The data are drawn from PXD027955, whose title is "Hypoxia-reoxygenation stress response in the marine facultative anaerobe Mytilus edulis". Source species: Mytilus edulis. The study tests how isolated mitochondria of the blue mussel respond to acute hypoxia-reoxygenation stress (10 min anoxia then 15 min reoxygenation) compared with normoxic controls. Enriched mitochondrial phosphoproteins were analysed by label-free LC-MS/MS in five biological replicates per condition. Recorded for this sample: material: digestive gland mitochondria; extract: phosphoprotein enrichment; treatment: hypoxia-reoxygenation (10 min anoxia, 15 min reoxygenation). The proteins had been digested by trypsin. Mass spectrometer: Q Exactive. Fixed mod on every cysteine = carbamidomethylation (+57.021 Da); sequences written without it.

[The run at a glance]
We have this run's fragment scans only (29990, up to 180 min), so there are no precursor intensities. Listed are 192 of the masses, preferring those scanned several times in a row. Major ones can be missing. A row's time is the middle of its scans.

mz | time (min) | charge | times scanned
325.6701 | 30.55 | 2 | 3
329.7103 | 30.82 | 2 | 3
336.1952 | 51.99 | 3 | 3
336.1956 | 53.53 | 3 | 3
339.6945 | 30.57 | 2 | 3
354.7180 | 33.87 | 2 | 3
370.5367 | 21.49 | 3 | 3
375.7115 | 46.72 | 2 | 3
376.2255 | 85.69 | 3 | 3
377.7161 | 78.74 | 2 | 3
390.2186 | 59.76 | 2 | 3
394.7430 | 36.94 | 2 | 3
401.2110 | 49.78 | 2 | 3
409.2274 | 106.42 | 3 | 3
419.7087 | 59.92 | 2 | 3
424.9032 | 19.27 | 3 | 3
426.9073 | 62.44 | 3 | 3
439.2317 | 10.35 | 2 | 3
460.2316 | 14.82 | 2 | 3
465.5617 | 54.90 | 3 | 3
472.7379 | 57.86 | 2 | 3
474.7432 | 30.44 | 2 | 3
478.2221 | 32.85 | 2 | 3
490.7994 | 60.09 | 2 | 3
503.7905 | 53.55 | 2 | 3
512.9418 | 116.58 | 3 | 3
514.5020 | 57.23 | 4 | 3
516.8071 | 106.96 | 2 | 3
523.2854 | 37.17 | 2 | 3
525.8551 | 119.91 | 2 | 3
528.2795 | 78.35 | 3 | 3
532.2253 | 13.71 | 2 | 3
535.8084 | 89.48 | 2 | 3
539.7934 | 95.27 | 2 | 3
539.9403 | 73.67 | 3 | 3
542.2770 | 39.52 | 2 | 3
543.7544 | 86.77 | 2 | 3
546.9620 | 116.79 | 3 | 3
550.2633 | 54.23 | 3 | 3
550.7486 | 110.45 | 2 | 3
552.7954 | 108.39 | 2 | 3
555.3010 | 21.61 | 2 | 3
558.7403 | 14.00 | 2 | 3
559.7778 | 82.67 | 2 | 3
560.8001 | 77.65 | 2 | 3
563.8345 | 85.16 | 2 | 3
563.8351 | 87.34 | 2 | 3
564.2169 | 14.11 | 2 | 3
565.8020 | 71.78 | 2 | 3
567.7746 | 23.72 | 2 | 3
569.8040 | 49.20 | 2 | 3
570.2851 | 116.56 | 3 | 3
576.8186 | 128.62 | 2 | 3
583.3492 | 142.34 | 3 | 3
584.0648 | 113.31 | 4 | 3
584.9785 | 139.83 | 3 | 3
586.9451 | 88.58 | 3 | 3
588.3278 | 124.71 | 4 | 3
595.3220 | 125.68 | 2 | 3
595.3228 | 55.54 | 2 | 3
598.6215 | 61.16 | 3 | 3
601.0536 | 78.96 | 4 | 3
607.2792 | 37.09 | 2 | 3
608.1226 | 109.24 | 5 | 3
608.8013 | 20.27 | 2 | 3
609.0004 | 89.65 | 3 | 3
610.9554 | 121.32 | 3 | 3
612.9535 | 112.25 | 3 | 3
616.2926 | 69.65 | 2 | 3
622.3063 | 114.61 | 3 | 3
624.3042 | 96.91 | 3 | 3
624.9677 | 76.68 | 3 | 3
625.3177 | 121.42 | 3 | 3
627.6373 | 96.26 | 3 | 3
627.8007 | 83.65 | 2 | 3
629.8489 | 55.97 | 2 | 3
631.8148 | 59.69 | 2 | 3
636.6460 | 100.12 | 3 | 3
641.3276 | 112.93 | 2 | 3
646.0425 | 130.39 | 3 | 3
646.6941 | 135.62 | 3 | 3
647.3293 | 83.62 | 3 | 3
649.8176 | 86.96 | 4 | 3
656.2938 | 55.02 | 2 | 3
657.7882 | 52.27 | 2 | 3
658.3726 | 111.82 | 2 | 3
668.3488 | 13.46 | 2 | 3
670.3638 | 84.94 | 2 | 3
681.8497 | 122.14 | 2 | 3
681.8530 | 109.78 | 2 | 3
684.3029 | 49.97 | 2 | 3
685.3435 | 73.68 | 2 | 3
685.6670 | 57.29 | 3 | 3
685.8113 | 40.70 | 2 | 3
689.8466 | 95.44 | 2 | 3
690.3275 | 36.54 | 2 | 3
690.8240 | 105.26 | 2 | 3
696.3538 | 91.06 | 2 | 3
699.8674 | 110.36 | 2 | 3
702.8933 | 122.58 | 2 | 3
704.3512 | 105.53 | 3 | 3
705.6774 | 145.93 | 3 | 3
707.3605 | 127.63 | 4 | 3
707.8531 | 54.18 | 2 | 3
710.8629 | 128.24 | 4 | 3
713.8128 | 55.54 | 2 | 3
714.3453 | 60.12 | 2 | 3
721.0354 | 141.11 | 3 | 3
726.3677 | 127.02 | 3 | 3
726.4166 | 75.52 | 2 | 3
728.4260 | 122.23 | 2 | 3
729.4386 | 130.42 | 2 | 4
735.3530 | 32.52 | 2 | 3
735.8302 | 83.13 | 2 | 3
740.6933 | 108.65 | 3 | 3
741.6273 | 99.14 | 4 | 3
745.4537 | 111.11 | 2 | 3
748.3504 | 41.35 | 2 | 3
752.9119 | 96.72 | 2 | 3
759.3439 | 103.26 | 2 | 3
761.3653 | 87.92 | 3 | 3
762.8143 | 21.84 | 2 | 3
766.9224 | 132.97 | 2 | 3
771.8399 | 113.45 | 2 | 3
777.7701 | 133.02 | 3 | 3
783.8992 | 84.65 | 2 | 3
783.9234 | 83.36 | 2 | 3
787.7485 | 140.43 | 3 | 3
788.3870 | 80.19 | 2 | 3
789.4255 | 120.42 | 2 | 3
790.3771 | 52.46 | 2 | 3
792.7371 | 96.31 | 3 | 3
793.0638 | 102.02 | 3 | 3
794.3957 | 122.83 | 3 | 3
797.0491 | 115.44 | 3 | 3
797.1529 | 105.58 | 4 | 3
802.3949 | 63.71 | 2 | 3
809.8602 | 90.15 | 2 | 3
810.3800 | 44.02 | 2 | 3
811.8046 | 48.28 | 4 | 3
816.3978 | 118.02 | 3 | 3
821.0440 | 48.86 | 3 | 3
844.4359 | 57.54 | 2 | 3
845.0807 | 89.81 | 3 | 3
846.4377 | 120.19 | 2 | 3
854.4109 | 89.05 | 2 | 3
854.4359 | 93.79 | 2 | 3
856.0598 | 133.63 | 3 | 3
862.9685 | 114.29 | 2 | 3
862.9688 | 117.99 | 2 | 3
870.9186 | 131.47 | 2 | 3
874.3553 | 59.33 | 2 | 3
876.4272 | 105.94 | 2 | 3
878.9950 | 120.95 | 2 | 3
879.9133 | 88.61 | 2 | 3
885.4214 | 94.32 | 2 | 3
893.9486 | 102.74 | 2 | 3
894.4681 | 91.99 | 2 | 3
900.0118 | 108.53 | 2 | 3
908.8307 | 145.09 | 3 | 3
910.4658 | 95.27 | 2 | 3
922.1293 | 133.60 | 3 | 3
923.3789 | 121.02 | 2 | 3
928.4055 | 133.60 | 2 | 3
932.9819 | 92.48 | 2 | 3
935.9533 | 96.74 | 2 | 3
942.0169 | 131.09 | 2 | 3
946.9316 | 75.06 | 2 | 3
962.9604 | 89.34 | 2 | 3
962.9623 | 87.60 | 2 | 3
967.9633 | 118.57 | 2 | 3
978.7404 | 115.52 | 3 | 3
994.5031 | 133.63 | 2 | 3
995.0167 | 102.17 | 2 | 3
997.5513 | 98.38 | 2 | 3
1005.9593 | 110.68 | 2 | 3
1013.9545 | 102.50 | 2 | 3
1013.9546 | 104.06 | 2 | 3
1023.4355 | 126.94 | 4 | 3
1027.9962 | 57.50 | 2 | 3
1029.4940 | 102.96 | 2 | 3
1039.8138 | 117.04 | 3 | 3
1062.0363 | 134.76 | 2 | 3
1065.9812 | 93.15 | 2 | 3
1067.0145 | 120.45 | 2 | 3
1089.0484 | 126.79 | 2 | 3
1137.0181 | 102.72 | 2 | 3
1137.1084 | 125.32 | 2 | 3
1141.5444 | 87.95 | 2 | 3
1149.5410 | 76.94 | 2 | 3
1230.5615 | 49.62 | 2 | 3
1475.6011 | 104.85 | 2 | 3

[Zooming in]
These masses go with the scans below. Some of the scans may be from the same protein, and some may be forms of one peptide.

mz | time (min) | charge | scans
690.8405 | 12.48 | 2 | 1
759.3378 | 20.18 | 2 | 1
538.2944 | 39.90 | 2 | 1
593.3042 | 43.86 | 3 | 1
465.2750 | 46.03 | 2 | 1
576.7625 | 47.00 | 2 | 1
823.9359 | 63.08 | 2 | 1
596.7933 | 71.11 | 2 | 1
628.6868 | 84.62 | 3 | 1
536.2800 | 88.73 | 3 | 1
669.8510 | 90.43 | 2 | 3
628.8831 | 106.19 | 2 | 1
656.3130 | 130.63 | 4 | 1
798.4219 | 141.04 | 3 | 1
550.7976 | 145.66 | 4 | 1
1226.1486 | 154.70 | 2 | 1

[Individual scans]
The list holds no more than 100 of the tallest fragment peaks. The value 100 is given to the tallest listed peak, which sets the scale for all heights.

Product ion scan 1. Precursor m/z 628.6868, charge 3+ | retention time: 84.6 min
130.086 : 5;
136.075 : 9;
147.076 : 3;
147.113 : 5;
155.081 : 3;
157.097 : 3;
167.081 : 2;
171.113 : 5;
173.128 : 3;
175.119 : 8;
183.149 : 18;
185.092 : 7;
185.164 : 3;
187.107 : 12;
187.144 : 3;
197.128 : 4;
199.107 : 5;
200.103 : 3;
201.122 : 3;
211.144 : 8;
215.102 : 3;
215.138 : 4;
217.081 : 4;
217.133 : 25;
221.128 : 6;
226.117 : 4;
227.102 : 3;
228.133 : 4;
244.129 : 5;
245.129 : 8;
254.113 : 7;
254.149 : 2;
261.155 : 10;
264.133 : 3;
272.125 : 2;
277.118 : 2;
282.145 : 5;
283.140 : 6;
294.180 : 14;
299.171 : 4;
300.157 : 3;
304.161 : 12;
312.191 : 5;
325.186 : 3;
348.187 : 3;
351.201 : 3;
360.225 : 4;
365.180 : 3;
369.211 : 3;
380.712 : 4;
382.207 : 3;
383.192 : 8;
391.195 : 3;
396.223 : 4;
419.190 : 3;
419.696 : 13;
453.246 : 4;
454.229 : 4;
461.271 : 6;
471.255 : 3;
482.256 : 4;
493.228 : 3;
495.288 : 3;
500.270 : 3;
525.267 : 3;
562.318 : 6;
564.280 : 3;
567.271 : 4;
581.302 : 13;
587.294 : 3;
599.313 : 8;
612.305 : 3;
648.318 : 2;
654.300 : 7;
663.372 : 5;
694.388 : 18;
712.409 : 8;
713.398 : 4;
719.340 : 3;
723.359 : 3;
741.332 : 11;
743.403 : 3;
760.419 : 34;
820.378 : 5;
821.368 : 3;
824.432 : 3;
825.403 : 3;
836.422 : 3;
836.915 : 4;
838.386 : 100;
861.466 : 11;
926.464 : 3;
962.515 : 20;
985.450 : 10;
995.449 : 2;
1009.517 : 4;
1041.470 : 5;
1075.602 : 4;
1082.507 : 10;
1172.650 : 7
Peak annotations:
147.113  y1+
261.155  y2+
360.225  y3+
461.271  y4+
562.318  y5+
663.372  y6+
760.419  y7+
380.712  y7++
861.466  y8+
962.515  y9+
1075.602  y10+
1172.650  y11+
200.103  b2+
471.255  b5+
599.313  b7+
130.086  y1-NH3+
244.129  y2-NH3+
283.140  b3-H2O+
396.223  b4-H2O+
453.246  b5-H2O+
454.229  b5-NH3+
525.267  b6-NH3+
581.302  b7-H2O+
694.388  b8-H2O+
282.145  internal TTP-H2O
294.180  internal PIT-H2O
299.171  internal LGAG
300.157  internal TTP
312.191  internal PIT
500.270  internal PTTTV
Candidates:
  QATLGAGLPITTPTTTVNK, probability 0.99

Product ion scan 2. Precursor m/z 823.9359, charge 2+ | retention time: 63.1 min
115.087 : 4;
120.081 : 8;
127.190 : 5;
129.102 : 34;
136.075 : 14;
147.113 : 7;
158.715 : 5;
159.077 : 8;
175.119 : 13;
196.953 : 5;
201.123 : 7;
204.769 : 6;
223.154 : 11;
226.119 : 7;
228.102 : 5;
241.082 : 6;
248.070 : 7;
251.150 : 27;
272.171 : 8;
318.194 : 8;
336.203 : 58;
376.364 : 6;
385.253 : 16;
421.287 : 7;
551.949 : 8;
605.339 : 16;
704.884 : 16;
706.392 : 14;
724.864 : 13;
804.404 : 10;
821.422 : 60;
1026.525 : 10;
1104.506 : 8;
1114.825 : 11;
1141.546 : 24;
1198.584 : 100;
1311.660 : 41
Peak annotations:
175.119  y1+
272.171  y2+
1026.525  y9+
1141.546  y10+
1198.584  y11+
1311.660  y12+
724.864  y13++
336.203  b3+
318.194  b3-H2O+
223.154  internal HL-CO
251.150  internal HL
Candidates:
  VVHLGDQLEGVNNPR, probability 0.99

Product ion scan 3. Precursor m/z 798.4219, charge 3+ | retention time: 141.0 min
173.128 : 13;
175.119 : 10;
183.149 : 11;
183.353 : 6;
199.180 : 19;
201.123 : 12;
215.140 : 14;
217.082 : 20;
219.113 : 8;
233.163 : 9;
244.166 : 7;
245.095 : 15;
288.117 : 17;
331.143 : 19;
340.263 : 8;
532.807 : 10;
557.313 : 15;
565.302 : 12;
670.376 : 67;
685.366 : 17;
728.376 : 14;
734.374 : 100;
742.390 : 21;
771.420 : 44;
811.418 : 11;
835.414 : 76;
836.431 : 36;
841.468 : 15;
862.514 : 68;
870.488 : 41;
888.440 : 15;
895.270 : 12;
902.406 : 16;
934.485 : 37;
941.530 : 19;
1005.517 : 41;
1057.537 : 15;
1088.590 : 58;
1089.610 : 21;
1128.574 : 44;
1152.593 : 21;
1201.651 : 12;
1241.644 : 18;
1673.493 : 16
Peak annotations:
734.374  y6+
835.414  y7+
934.485  y8+
1005.517  y9+
1152.593  y10+
557.313  b5+
685.366  b7+
742.390  b8+
841.468  b9+
1057.537  b11+
1128.574  b12+
1241.644  b13+
670.376  y6-CH4SO+
771.420  y7-CH4SO+
870.488  y8-CH4SO+
941.530  y9-CH4SO+
1088.590  y10-CH4SO+
199.180  a2+
173.128  internal VT-CO
201.123  internal VT
215.140  internal TL
217.082  internal SE
219.113  internal FA
245.095  internal PM(+15.99)
288.117  internal SEA
331.143  internal LCG
Candidates:
  LLCGLGAGVSEAIFAVTPM(+15.99)ETLK, probability 0.99

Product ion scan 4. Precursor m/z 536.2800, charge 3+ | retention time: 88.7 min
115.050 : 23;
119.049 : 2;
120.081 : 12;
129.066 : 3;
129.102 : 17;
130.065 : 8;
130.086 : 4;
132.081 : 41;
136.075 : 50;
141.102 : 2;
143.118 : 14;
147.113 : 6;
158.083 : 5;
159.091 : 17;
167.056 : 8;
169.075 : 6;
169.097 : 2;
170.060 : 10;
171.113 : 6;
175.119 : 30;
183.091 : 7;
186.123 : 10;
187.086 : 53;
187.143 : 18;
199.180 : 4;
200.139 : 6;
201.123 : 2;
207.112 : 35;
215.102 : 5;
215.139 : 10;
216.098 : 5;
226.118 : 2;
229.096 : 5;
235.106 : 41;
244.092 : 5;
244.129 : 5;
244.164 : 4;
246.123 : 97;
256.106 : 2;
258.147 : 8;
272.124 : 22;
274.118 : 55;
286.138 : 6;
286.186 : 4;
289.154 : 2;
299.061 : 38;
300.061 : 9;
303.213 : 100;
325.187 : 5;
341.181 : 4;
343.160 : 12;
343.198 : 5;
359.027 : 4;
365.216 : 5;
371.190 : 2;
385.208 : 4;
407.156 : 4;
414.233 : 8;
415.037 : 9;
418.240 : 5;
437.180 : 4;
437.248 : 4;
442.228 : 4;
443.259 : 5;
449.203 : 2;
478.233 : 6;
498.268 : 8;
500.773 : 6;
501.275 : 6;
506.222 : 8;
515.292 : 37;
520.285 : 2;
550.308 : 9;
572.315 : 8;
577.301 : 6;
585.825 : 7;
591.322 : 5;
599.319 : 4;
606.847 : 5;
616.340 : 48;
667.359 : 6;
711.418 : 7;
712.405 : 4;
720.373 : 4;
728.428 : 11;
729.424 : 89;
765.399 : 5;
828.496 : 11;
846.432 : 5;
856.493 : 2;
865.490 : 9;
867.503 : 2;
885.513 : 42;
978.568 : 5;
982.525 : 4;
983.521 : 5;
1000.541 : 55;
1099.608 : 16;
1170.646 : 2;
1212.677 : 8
Peak annotations:
175.119  y1+
303.213  y2+
418.240  y3+
515.292  y4+
258.147  y4++
616.340  y5+
729.424  y6+
365.216  y6++
828.496  y7+
885.513  y8+
443.259  y8++
1000.541  y9+
500.773  y9++
1099.608  y10+
550.308  y10++
1170.646  y11+
585.825  y11++
667.359  y12++
274.118  b2+
437.180  b3+
286.186  y2-NH3+
498.268  y4-NH3+
599.319  y5-NH3+
711.418  y6-H2O+
867.503  y8-H2O+
982.525  y9-H2O+
983.521  y9-NH3+
256.106  b2-H2O+
246.123  a2+
143.118  internal AV-CO
171.113  internal AV
187.143  internal LT-CO
207.112  internal YA-CO
215.102  internal VD
215.139  internal LT
235.106  internal YA
244.129  internal DK
272.124  internal VDG
286.138  internal AVD
341.181  internal PDK
343.160  internal AVDG
371.190  internal VDGV
385.208  internal DGVL
442.228  internal TPDK
449.203  internal YAVD
136.075  immonium Y
159.091  immonium W
501.275  y9++ iso1
Candidates:
  SWYAVDGVLTPDKR, probability 0.99

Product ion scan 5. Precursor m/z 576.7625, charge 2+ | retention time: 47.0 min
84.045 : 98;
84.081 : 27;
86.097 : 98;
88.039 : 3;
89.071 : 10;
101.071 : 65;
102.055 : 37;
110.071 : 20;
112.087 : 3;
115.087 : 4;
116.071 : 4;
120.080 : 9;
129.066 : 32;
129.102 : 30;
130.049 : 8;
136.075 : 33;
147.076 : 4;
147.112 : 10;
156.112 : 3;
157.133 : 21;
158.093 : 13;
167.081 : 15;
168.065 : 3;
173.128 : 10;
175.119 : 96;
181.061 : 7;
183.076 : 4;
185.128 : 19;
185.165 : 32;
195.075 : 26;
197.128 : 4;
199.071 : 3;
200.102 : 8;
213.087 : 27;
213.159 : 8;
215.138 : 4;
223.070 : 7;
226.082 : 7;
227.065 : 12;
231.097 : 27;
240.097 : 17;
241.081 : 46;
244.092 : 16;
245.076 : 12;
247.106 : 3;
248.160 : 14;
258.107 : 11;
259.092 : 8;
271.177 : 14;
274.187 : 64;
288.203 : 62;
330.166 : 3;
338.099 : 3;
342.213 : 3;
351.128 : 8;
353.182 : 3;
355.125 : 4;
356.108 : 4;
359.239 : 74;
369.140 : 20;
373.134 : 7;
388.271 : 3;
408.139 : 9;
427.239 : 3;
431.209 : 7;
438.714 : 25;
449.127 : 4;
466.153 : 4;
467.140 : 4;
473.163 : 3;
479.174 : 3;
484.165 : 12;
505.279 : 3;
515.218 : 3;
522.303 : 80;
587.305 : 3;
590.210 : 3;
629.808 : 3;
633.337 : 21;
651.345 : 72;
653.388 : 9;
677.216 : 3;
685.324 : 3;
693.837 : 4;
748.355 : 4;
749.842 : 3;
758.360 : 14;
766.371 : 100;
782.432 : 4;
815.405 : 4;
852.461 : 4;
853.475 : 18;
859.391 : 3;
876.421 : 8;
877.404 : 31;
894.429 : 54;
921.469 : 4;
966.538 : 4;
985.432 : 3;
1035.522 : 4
Peak annotations:
175.119  y1+
288.203  y2+
359.239  y3+
522.303  y4+
651.345  y5+
766.371  y6+
894.429  y7+
259.092  b2+
158.093  y1-NH3+
271.177  y2-NH3+
342.213  y3-NH3+
505.279  y4-NH3+
633.337  y5-H2O+
748.355  y6-H2O+
876.421  y7-H2O+
877.404  y7-NH3+
438.714  y7-H2O++
241.081  b2-H2O+
369.140  b3-H2O+
484.165  b4-H2O+
102.055  a1+
231.097  a2+
157.133  internal AI-CO
185.128  internal AI
227.065  internal DE-H2O
240.097  internal EQ-H2O
244.092  internal QD
245.076  internal DE
258.107  internal EQ
355.125  internal EQD-H2O
373.134  internal EQD
408.139  internal DEY
479.174  internal DEYA
84.045  immonium E-H2O
86.097  immonium L/I
88.039  immonium D
101.071  immonium Q
112.087  immonium R-NH3
136.075  immonium Y
Candidates:
  EEQDEYAIR, probability 0.99

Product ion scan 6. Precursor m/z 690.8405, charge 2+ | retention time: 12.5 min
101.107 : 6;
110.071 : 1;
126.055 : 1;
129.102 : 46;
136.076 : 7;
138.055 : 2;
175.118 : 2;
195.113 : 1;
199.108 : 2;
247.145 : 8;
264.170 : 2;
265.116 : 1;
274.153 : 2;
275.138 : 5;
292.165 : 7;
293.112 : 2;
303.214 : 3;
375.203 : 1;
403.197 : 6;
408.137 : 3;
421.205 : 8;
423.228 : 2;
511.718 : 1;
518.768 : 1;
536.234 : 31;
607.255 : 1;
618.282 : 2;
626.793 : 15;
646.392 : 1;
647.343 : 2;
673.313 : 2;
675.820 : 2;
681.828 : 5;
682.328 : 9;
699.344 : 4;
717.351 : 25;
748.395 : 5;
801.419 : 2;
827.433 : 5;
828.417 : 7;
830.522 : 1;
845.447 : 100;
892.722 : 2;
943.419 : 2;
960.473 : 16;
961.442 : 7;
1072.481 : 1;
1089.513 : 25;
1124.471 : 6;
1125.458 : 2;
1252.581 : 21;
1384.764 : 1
Peak annotations:
303.214  y2+
647.343  y5+
748.395  y6+
845.447  y7+
423.228  y7++
960.473  y8+
1089.513  y9+
1252.581  y10+
626.793  y10++
292.165  b2+
421.205  b3+
536.234  b4+
129.102  y1-H2O+
827.433  y7-H2O+
828.417  y7-NH3+
1072.481  y9-NH3+
618.282  y10-NH3++
274.153  b2-H2O+
275.138  b2-NH3+
403.197  b3-H2O+
101.107  a1+
264.170  a2+
682.328  p-NH3++
199.108  internal PT
265.116  internal YE-CO
293.112  internal YE
408.137  internal YED
699.344  internal PTTNER
136.076  immonium Y
Candidates:
  KYEDPTTNERK, probability 0.99

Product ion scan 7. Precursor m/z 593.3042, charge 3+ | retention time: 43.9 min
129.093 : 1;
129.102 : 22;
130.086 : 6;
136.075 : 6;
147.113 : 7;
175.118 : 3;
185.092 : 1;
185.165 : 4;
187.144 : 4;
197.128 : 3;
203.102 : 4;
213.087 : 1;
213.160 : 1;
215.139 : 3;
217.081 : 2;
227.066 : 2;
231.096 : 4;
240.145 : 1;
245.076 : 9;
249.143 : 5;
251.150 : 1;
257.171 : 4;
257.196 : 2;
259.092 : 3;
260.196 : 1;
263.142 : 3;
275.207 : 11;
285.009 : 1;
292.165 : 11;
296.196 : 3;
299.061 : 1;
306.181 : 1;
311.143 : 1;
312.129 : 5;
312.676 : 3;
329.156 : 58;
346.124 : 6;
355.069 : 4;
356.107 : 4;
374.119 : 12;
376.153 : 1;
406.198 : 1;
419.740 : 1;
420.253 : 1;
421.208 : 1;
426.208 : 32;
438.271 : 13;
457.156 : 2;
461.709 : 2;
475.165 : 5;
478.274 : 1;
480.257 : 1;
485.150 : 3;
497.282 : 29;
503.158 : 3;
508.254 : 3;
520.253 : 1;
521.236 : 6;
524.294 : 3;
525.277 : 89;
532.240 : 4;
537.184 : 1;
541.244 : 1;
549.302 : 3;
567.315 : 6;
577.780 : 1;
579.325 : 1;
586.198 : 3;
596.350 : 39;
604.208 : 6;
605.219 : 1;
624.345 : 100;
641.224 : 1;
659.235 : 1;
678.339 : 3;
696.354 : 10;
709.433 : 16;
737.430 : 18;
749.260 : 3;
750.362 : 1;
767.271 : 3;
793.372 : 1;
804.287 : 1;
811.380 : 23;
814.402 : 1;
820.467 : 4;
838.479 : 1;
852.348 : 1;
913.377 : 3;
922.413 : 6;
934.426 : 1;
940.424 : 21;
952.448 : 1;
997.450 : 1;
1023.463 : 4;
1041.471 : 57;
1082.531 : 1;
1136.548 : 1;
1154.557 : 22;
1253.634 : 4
Peak annotations:
147.113  y1+
275.207  y2+
438.271  y3+
567.315  y4+
696.354  y5+
811.380  y6+
406.198  y6++
940.424  y7+
1041.471  y8+
521.236  y8++
1154.557  y9+
577.780  y9++
1253.634  y10+
329.156  b3+
426.208  b4+
525.277  b5+
263.142  b5++
624.345  b6+
312.676  b6++
737.430  b7+
838.479  b8+
419.740  b8++
129.102  y1-H2O+
130.086  y1-NH3+
257.196  y2-H2O+
549.302  y4-H2O+
678.339  y5-H2O+
793.372  y6-H2O+
922.413  y7-H2O+
461.709  y7-H2O++
1023.463  y8-H2O+
1136.548  y9-H2O+
311.143  b3-H2O+
312.129  b3-NH3+
508.254  b5-NH3+
820.467  b8-H2O+
497.282  a5+
596.350  a6+
709.433  a7+
185.092  internal DP-CO
185.165  internal VI-CO
187.144  internal IT-CO
197.128  internal PV
203.102  internal TE-CO
213.087  internal DP
213.160  internal VI
215.139  internal IT
217.081  internal ED-CO
227.066  internal ED-H2O
231.096  internal TE
245.076  internal ED
259.092  internal EE
292.165  internal YK
296.196  internal PVV
346.124  internal TED
356.107  internal EDE-H2O
374.119  internal EDE
421.208  internal EYK
475.165  internal TEDE
503.158  internal EDEE
537.184  internal DEEY
136.075  immonium Y
Candidates:
  RGDPVVITEDEEYKK, probability 0.99

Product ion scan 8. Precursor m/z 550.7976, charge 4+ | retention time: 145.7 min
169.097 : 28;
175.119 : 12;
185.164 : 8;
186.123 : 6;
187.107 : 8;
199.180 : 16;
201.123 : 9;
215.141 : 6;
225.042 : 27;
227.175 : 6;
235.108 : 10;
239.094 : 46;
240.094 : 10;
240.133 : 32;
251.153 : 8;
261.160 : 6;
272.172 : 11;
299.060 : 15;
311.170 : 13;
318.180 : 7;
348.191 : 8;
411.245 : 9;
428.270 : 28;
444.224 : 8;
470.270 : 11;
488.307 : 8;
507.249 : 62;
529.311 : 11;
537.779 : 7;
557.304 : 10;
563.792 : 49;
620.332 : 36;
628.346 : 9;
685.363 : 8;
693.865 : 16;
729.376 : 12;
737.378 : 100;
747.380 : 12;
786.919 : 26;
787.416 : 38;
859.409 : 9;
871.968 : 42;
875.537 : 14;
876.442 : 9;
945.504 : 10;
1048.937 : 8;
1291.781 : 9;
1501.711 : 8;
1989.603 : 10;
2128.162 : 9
Peak annotations:
175.119  y1+
272.172  y2+
428.270  y3+
747.380  y6+
876.442  y7+
507.249  y8++
563.792  y9++
620.332  y10++
693.865  y11++
737.378  y12++
786.919  y13++
871.968  y15++
945.504  y16++
169.097  b2+
240.133  b3+
311.170  b4+
628.346  b7+
411.245  y3-NH3+
729.376  y6-H2O+
859.409  y7-NH3+
685.363  y11-NH3++
187.107  internal VS
199.180  internal LL-CO
227.175  internal LL
235.108  internal SF
261.160  internal FL
318.180  internal FGL
348.191  internal SFL
444.224  internal PAAFG
557.304  internal PAAFGL
787.416  y13++ iso1
Candidates:
  APAAFGLVSFLLHEGFDRPR, probability 0.99

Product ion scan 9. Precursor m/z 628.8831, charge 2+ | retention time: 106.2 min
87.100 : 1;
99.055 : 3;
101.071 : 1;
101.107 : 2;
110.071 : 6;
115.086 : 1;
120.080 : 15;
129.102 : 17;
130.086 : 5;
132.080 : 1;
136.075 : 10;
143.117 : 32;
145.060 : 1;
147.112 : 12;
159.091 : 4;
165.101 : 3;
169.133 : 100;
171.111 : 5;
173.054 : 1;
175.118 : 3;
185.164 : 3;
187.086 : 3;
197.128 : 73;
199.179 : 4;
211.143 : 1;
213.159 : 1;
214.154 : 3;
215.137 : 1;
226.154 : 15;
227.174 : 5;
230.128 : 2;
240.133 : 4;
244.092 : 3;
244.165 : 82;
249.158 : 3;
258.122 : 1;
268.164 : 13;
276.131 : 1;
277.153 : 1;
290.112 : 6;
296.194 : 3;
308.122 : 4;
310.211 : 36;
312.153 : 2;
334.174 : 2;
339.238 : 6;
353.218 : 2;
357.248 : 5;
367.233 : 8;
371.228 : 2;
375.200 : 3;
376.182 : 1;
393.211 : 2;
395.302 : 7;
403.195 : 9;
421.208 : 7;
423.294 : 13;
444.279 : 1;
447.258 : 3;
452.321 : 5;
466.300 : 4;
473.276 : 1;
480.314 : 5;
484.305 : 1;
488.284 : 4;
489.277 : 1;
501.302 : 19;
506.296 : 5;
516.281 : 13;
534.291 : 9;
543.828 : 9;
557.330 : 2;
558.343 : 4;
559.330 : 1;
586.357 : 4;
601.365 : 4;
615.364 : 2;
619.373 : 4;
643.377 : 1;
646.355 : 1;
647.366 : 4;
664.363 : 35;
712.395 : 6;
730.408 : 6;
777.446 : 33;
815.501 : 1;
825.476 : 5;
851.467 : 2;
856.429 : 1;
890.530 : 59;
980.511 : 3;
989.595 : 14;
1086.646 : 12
Peak annotations:
147.112  y1+
244.165  y2+
357.248  y3+
444.279  y4+
501.302  y5+
664.363  y6+
777.446  y7+
890.530  y8+
989.595  y9+
1086.646  y10+
543.828  y10++
171.111  b2+
268.164  b3+
367.233  b4+
480.314  b5+
129.102  y1-H2O+
130.086  y1-NH3+
226.154  y2-H2O+
339.238  y3-H2O+
646.355  y6-H2O+
143.117  a2+
452.321  a5+
145.060  internal GS
169.133  internal PV-CO
185.164  internal VL-CO
197.128  internal PV
199.179  internal LL-CO
211.143  internal LP
213.159  internal VL
227.174  internal LL
249.158  internal LY-CO
277.153  internal LY
290.112  internal YGS-H2O
308.122  internal YGS
310.211  internal LPV
334.174  internal LYG
421.208  internal LYGS
423.294  internal LPVL
447.258  internal LLYG
586.357  internal PVLLY
643.377  internal PVLLYG
101.107  immonium K
136.075  immonium Y
Candidates:
  GLPVLLYGSIPK, probability 0.99

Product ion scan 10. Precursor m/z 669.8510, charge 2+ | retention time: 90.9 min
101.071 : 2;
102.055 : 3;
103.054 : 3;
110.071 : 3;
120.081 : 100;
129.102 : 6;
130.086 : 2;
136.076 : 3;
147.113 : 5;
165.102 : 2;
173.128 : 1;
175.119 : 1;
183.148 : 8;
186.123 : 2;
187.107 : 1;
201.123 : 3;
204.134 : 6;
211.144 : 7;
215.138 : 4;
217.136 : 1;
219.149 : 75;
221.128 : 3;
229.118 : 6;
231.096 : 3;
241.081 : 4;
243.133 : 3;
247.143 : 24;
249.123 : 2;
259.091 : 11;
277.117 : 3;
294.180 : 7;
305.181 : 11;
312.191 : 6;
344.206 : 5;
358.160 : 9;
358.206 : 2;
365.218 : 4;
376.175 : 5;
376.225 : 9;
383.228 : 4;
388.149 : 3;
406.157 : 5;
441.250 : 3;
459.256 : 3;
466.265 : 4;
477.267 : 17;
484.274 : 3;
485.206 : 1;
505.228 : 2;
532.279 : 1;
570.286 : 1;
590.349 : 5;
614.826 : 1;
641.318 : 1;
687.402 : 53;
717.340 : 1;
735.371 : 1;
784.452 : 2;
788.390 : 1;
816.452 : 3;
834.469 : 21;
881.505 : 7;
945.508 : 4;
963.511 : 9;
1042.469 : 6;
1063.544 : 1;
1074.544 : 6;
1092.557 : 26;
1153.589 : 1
Peak annotations:
147.113  y1+
204.134  y2+
305.181  y3+
477.267  y5+
590.349  y6+
687.402  y7+
344.206  y7++
834.469  y8+
963.511  y9+
1092.557  y10+
247.143  b2+
505.228  b4+
129.102  y1-H2O+
130.086  y1-NH3+
186.123  y2-H2O+
187.107  y2-NH3+
358.206  y4-H2O+
459.256  y5-H2O+
816.452  y8-H2O+
945.508  y9-H2O+
1074.544  y10-H2O+
219.149  a2+
183.148  internal PL-CO
201.123  internal VE-CO
211.144  internal PL
215.138  internal LT
229.118  internal VE
231.096  internal EE-CO
241.081  internal EE-H2O
249.123  internal EF-CO
259.091  internal EE
277.117  internal EF
294.180  internal PLT-H2O
312.191  internal PLT
358.160  internal VEE
383.228  internal PLTA
388.149  internal EEF-H2O
406.157  internal EEF
484.274  internal PLTAT
102.055  immonium E
120.081  immonium F
Candidates:
  FVEEFPLTATGK, probability 0.99

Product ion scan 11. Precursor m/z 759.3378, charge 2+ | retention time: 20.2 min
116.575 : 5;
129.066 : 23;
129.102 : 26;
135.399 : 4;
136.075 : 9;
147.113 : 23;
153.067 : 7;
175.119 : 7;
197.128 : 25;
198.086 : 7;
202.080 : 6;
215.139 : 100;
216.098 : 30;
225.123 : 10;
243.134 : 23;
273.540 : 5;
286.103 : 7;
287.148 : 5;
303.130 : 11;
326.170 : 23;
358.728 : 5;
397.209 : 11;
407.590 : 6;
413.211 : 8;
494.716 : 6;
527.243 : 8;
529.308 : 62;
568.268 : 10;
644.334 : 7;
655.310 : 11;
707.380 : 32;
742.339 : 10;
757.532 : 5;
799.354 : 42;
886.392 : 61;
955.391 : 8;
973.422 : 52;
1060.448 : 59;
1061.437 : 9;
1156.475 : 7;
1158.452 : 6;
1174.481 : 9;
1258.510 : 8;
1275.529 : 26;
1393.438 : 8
Peak annotations:
147.113  y1+
397.209  y3+
568.268  y5+
655.310  y6+
742.339  y7+
799.354  y8+
886.392  y9+
973.422  y10+
1060.448  y11+
1174.481  y12+
1275.529  y13+
243.134  b2+
129.102  y1-H2O+
1156.475  y12-H2O+
1258.510  y13-NH3+
225.123  b2-H2O+
326.170  b3-H2O+
527.243  b5-H2O+
215.139  a2+
198.086  internal TN-H2O
202.080  internal NS
216.098  internal TN
303.130  internal TNS
136.075  immonium Y
Candidates:
  EITNSSSGSSGNSYK, probability 0.99

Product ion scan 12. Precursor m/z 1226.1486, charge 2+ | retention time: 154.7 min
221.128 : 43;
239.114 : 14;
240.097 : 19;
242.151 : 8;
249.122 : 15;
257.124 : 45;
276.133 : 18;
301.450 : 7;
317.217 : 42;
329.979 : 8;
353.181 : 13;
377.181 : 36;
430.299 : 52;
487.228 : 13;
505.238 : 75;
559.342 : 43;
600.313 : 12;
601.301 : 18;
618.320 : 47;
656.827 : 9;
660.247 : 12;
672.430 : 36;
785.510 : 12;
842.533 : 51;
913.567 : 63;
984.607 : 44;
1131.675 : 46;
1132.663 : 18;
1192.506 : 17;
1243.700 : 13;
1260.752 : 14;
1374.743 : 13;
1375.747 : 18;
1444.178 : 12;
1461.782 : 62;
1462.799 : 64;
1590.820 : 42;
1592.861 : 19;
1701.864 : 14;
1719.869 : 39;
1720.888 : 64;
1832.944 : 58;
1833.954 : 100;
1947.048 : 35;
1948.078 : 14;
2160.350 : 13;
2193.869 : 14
Peak annotations:
317.217  y3+
430.299  y4+
559.342  y5+
672.430  y6+
785.510  y7+
842.533  y8+
913.567  y9+
984.607  y10+
1131.675  y11+
1374.743  y13+
1461.782  y14+
1590.820  y15+
1719.869  y16+
1832.944  y17+
249.122  b2+
377.181  b3+
505.238  b4+
618.320  b5+
1701.864  y16-H2O+
487.228  b4-H2O+
600.313  b5-H2O+
601.301  b5-NH3+
221.128  a2+
242.151  internal QI
257.124  internal QQ
276.133  internal FQ
1375.747  y13+ iso1
1833.954  y17+ iso1
Candidates:
  TFQQILEESDQFAAGLLELGIK at M+1, probability 0.99

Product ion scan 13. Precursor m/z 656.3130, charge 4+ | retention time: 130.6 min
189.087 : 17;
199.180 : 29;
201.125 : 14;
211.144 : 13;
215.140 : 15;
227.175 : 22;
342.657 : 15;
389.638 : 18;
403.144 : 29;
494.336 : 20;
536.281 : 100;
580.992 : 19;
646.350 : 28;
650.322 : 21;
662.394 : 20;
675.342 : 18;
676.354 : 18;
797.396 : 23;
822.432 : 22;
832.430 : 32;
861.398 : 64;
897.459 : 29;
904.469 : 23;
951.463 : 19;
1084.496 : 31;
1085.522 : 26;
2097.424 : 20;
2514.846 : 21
Peak annotations:
536.281  y4+
650.322  y5+
797.396  y6+
403.144  b4+
189.087  a2+
Candidates:
  DTGEITQDTDWHNIVVFNPYTR at M+1, probability 0.60

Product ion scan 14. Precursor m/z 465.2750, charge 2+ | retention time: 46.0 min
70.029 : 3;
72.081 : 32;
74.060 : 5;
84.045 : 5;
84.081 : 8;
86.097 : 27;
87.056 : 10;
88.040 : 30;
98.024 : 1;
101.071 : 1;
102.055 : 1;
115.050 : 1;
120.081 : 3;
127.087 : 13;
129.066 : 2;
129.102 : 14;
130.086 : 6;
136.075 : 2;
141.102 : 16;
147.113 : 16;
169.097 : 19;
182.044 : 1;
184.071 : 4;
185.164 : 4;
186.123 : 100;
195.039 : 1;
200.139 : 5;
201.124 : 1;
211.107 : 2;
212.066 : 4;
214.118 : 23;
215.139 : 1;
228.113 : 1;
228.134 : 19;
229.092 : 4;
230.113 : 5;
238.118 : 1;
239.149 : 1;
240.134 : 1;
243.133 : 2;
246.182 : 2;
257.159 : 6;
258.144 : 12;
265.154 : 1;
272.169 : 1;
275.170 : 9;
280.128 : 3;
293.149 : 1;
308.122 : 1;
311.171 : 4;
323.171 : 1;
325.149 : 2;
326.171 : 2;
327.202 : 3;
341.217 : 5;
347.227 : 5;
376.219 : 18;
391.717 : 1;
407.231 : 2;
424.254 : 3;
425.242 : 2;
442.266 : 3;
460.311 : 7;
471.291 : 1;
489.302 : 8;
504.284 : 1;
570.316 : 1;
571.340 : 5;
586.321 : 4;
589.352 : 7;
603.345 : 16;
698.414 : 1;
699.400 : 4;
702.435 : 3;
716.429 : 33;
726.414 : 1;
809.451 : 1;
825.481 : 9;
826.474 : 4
Peak annotations:
147.113  y1+
275.170  y2+
376.219  y3+
489.302  y4+
603.345  y5+
716.429  y6+
214.118  b2+
327.202  b3+
129.102  y1-H2O+
130.086  y1-NH3+
257.159  y2-H2O+
258.144  y2-NH3+
471.291  y4-H2O+
586.321  y5-NH3+
698.414  y6-H2O+
699.400  y6-NH3+
87.056  a1+
186.123  a2+
200.139  internal IN-CO
215.139  internal LT
228.134  internal IN
230.113  internal TQ
341.217  internal INL
442.266  internal INLT
72.081  immonium V
74.060  immonium T
84.045  immonium Q-NH3
84.081  immonium K-NH3
86.097  immonium L/I
101.071  immonium Q
Candidates:
  NVINLTQK, probability 0.99

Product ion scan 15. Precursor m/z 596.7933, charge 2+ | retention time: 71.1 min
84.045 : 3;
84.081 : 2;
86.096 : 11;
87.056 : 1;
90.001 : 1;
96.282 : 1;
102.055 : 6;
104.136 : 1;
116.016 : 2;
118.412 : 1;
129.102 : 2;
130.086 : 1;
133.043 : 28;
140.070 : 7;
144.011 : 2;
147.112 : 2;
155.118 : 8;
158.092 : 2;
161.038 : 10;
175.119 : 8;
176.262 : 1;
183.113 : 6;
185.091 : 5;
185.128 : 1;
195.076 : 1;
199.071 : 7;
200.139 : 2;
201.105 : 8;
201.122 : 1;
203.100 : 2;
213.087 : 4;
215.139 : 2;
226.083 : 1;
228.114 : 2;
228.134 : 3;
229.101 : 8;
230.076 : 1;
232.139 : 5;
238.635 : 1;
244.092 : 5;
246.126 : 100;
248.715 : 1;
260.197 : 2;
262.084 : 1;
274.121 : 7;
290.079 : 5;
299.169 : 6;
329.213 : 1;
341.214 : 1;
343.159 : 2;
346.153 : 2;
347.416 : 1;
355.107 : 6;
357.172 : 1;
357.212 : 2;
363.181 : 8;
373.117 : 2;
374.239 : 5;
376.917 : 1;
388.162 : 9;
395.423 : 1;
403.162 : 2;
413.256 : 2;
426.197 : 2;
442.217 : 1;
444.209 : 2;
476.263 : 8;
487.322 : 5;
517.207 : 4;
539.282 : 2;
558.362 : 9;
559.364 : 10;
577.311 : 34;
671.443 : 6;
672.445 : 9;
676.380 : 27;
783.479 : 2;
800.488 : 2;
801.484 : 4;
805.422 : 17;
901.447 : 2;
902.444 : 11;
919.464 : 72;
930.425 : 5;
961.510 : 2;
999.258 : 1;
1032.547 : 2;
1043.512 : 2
Peak annotations:
175.119  y1+
232.139  y2+
363.181  y3+
476.263  y4+
577.311  y5+
676.380  y6+
805.422  y7+
919.464  y8+
1032.547  y9+
274.121  b2+
388.162  b3+
517.207  b4+
158.092  y1-NH3+
346.153  y3-NH3+
901.447  y8-H2O+
902.444  y8-NH3+
133.043  a1+
246.126  a2+
183.113  internal VT-H2O
200.139  internal IN-CO
201.122  internal VT
215.139  internal TL
226.083  internal NE-H2O
228.134  internal IN
244.092  internal NE
343.159  internal NEV
444.209  internal NEVT
84.045  immonium E-H2O
86.096  immonium L/I
87.056  immonium N
102.055  immonium E
Candidates:
  CINEVTLMGR, probability 0.99
Another precursor seems to contribute: ETCEIAINIK, charge 2, m/z 595.81; its peaks: y1+ 147.112, y2+ 260.197, y3+ 374.239, y4+ 487.322, y5+ 558.362, y6+ 671.443, y7+ 800.488

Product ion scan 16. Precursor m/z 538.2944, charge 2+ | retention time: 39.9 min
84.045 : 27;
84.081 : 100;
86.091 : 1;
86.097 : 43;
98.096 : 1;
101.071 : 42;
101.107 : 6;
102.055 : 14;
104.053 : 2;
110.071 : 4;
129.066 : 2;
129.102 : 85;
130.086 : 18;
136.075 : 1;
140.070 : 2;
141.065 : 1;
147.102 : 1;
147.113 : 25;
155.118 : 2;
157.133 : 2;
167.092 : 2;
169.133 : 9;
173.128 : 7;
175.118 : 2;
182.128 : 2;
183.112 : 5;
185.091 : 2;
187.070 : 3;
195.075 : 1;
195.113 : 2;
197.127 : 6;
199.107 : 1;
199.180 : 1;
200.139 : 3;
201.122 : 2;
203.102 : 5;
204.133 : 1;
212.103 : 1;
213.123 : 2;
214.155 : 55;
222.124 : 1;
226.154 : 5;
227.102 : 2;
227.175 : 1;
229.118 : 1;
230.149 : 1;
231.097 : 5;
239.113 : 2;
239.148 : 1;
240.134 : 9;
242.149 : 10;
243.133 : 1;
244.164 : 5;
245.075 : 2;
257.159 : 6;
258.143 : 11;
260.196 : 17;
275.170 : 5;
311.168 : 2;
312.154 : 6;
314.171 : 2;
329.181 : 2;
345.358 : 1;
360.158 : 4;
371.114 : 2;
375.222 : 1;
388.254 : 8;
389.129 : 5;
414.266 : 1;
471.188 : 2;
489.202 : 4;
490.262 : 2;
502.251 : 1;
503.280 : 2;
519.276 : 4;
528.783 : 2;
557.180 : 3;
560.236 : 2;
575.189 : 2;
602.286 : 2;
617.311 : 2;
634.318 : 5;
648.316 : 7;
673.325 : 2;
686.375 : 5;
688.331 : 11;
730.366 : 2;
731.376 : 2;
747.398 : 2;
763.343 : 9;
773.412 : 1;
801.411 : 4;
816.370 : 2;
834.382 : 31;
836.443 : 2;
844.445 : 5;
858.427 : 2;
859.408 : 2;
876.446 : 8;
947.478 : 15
Peak annotations:
147.113  y1+
275.170  y2+
388.254  y3+
503.280  y4+
634.318  y5+
747.398  y6+
876.446  y7+
947.478  y8+
200.139  b2+
329.181  b3+
688.331  b6+
801.411  b7+
129.102  y1-H2O+
130.086  y1-NH3+
257.159  y2-H2O+
258.143  y2-NH3+
730.366  y6-NH3+
858.427  y7-H2O+
859.408  y7-NH3+
182.128  b2-H2O+
183.112  b2-NH3+
311.168  b3-H2O+
312.154  b3-NH3+
213.123  b4-NH3++
101.107  a1+
314.171  internal AEI
360.158  internal IMD
489.202  internal EIMD
84.045  immonium E-H2O
84.081  immonium K-NH3
86.097  immonium L/I
101.071  immonium Q
102.055  immonium E
104.053  immonium M
Candidates:
  KAEIMDLQK, probability 0.99

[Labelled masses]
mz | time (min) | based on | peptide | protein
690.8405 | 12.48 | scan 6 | KYEDPTTNERK | Single-stranded DNA-binding protein (A0A8S3VKU0)
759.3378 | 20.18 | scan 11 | EITNSSSGSSGNSYK | Exocyst complex component 5 (A0A8S3VND3)
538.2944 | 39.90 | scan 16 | KAEIMDLQK | Medium-chain acyl-CoA ligase ACSF2, mitochondrial (A0A8S3R3R6)
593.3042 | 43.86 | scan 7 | RGDPVVITEDEEYKK | acetyl-CoA C-acetyltransferase (A0A8S3RLH2)
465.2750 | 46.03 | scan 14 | NVINLTQK | Single-stranded DNA-binding protein (A0A8S3VKU0)
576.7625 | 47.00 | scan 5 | EEQDEYAIR | acetyl-CoA C-acetyltransferase (A0A8S3RLH2)
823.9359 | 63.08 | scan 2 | VVHLGDQLEGVNNPR | Exocyst complex component 5 (A0A8S3VND3)
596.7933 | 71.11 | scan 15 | CINEVTLMGR | Single-stranded DNA-binding protein (A0A8S3VKU0)
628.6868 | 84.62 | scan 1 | QATLGAGLPITTPTTTVNK | acetyl-CoA C-acetyltransferase (A0A8S3RLH2)
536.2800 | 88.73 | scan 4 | SWYAVDGVLTPDKR | Citrate transport protein (A0A8S3TWG4)
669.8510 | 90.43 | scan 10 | FVEEFPLTATGK | Medium-chain acyl-CoA ligase ACSF2, mitochondrial (A0A8S3R3R6)
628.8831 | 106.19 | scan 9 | GLPVLLYGSIPK | Citrate transport protein (A0A8S3TWG4)
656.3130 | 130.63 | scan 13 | DTGEITQDTDWHNIVVFNPYTR at M+1 (uncertain) | Single-stranded DNA-binding protein (A0A8S3VKU0), if the peptide is right
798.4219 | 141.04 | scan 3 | LLCGLGAGVSEAIFAVTPM(+15.99)ETLK | Citrate transport protein (A0A8S3TWG4)
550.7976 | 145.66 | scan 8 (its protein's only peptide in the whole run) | APAAFGLVSFLLHEGFDRPR | SLC39A9 (A0A8S3VHW9) (rests on one peptide)
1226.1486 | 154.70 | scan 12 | TFQQILEESDQFAAGLLELGIK at M+1 | Medium-chain acyl-CoA ligase ACSF2, mitochondrial (A0A8S3R3R6)

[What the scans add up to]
- Scans 1, 5 and 7: 3 peptides of acetyl-CoA C-acetyltransferase (MEDL_23607, A0A8S3RLH2). These scans cover residues 90-108, 193-201 and 228-242 of its 410 residues.
- Scans 2 and 11: 2 peptides of Exocyst complex component 5 (MEDL_68057, A0A8S3VND3). These scans cover residues 110-124 and 248-262 of its 728 residues.
- Scans 3, 4 and 9: 3 peptides of Citrate transport protein (MEDL_48288, A0A8S3TWG4). These scans cover residues 61-72 and 85-121 of its 285 residues.
- Scans 6, 14 and 15: 3 peptides of Single-stranded DNA-binding protein (MEDL_68606, A0A8S3VKU0). These scans cover residues 32-41, 116-126 and 135-142 of its 164 residues. Scan 13 may belong here too.
- Scans 10, 12 and 16: 3 peptides of Medium-chain acyl-CoA ligase ACSF2, mitochondrial (MEDL_16277, A0A8S3R3R6). These scans cover residues 751-772, 892-900 and 1234-1245 of its 1263 residues.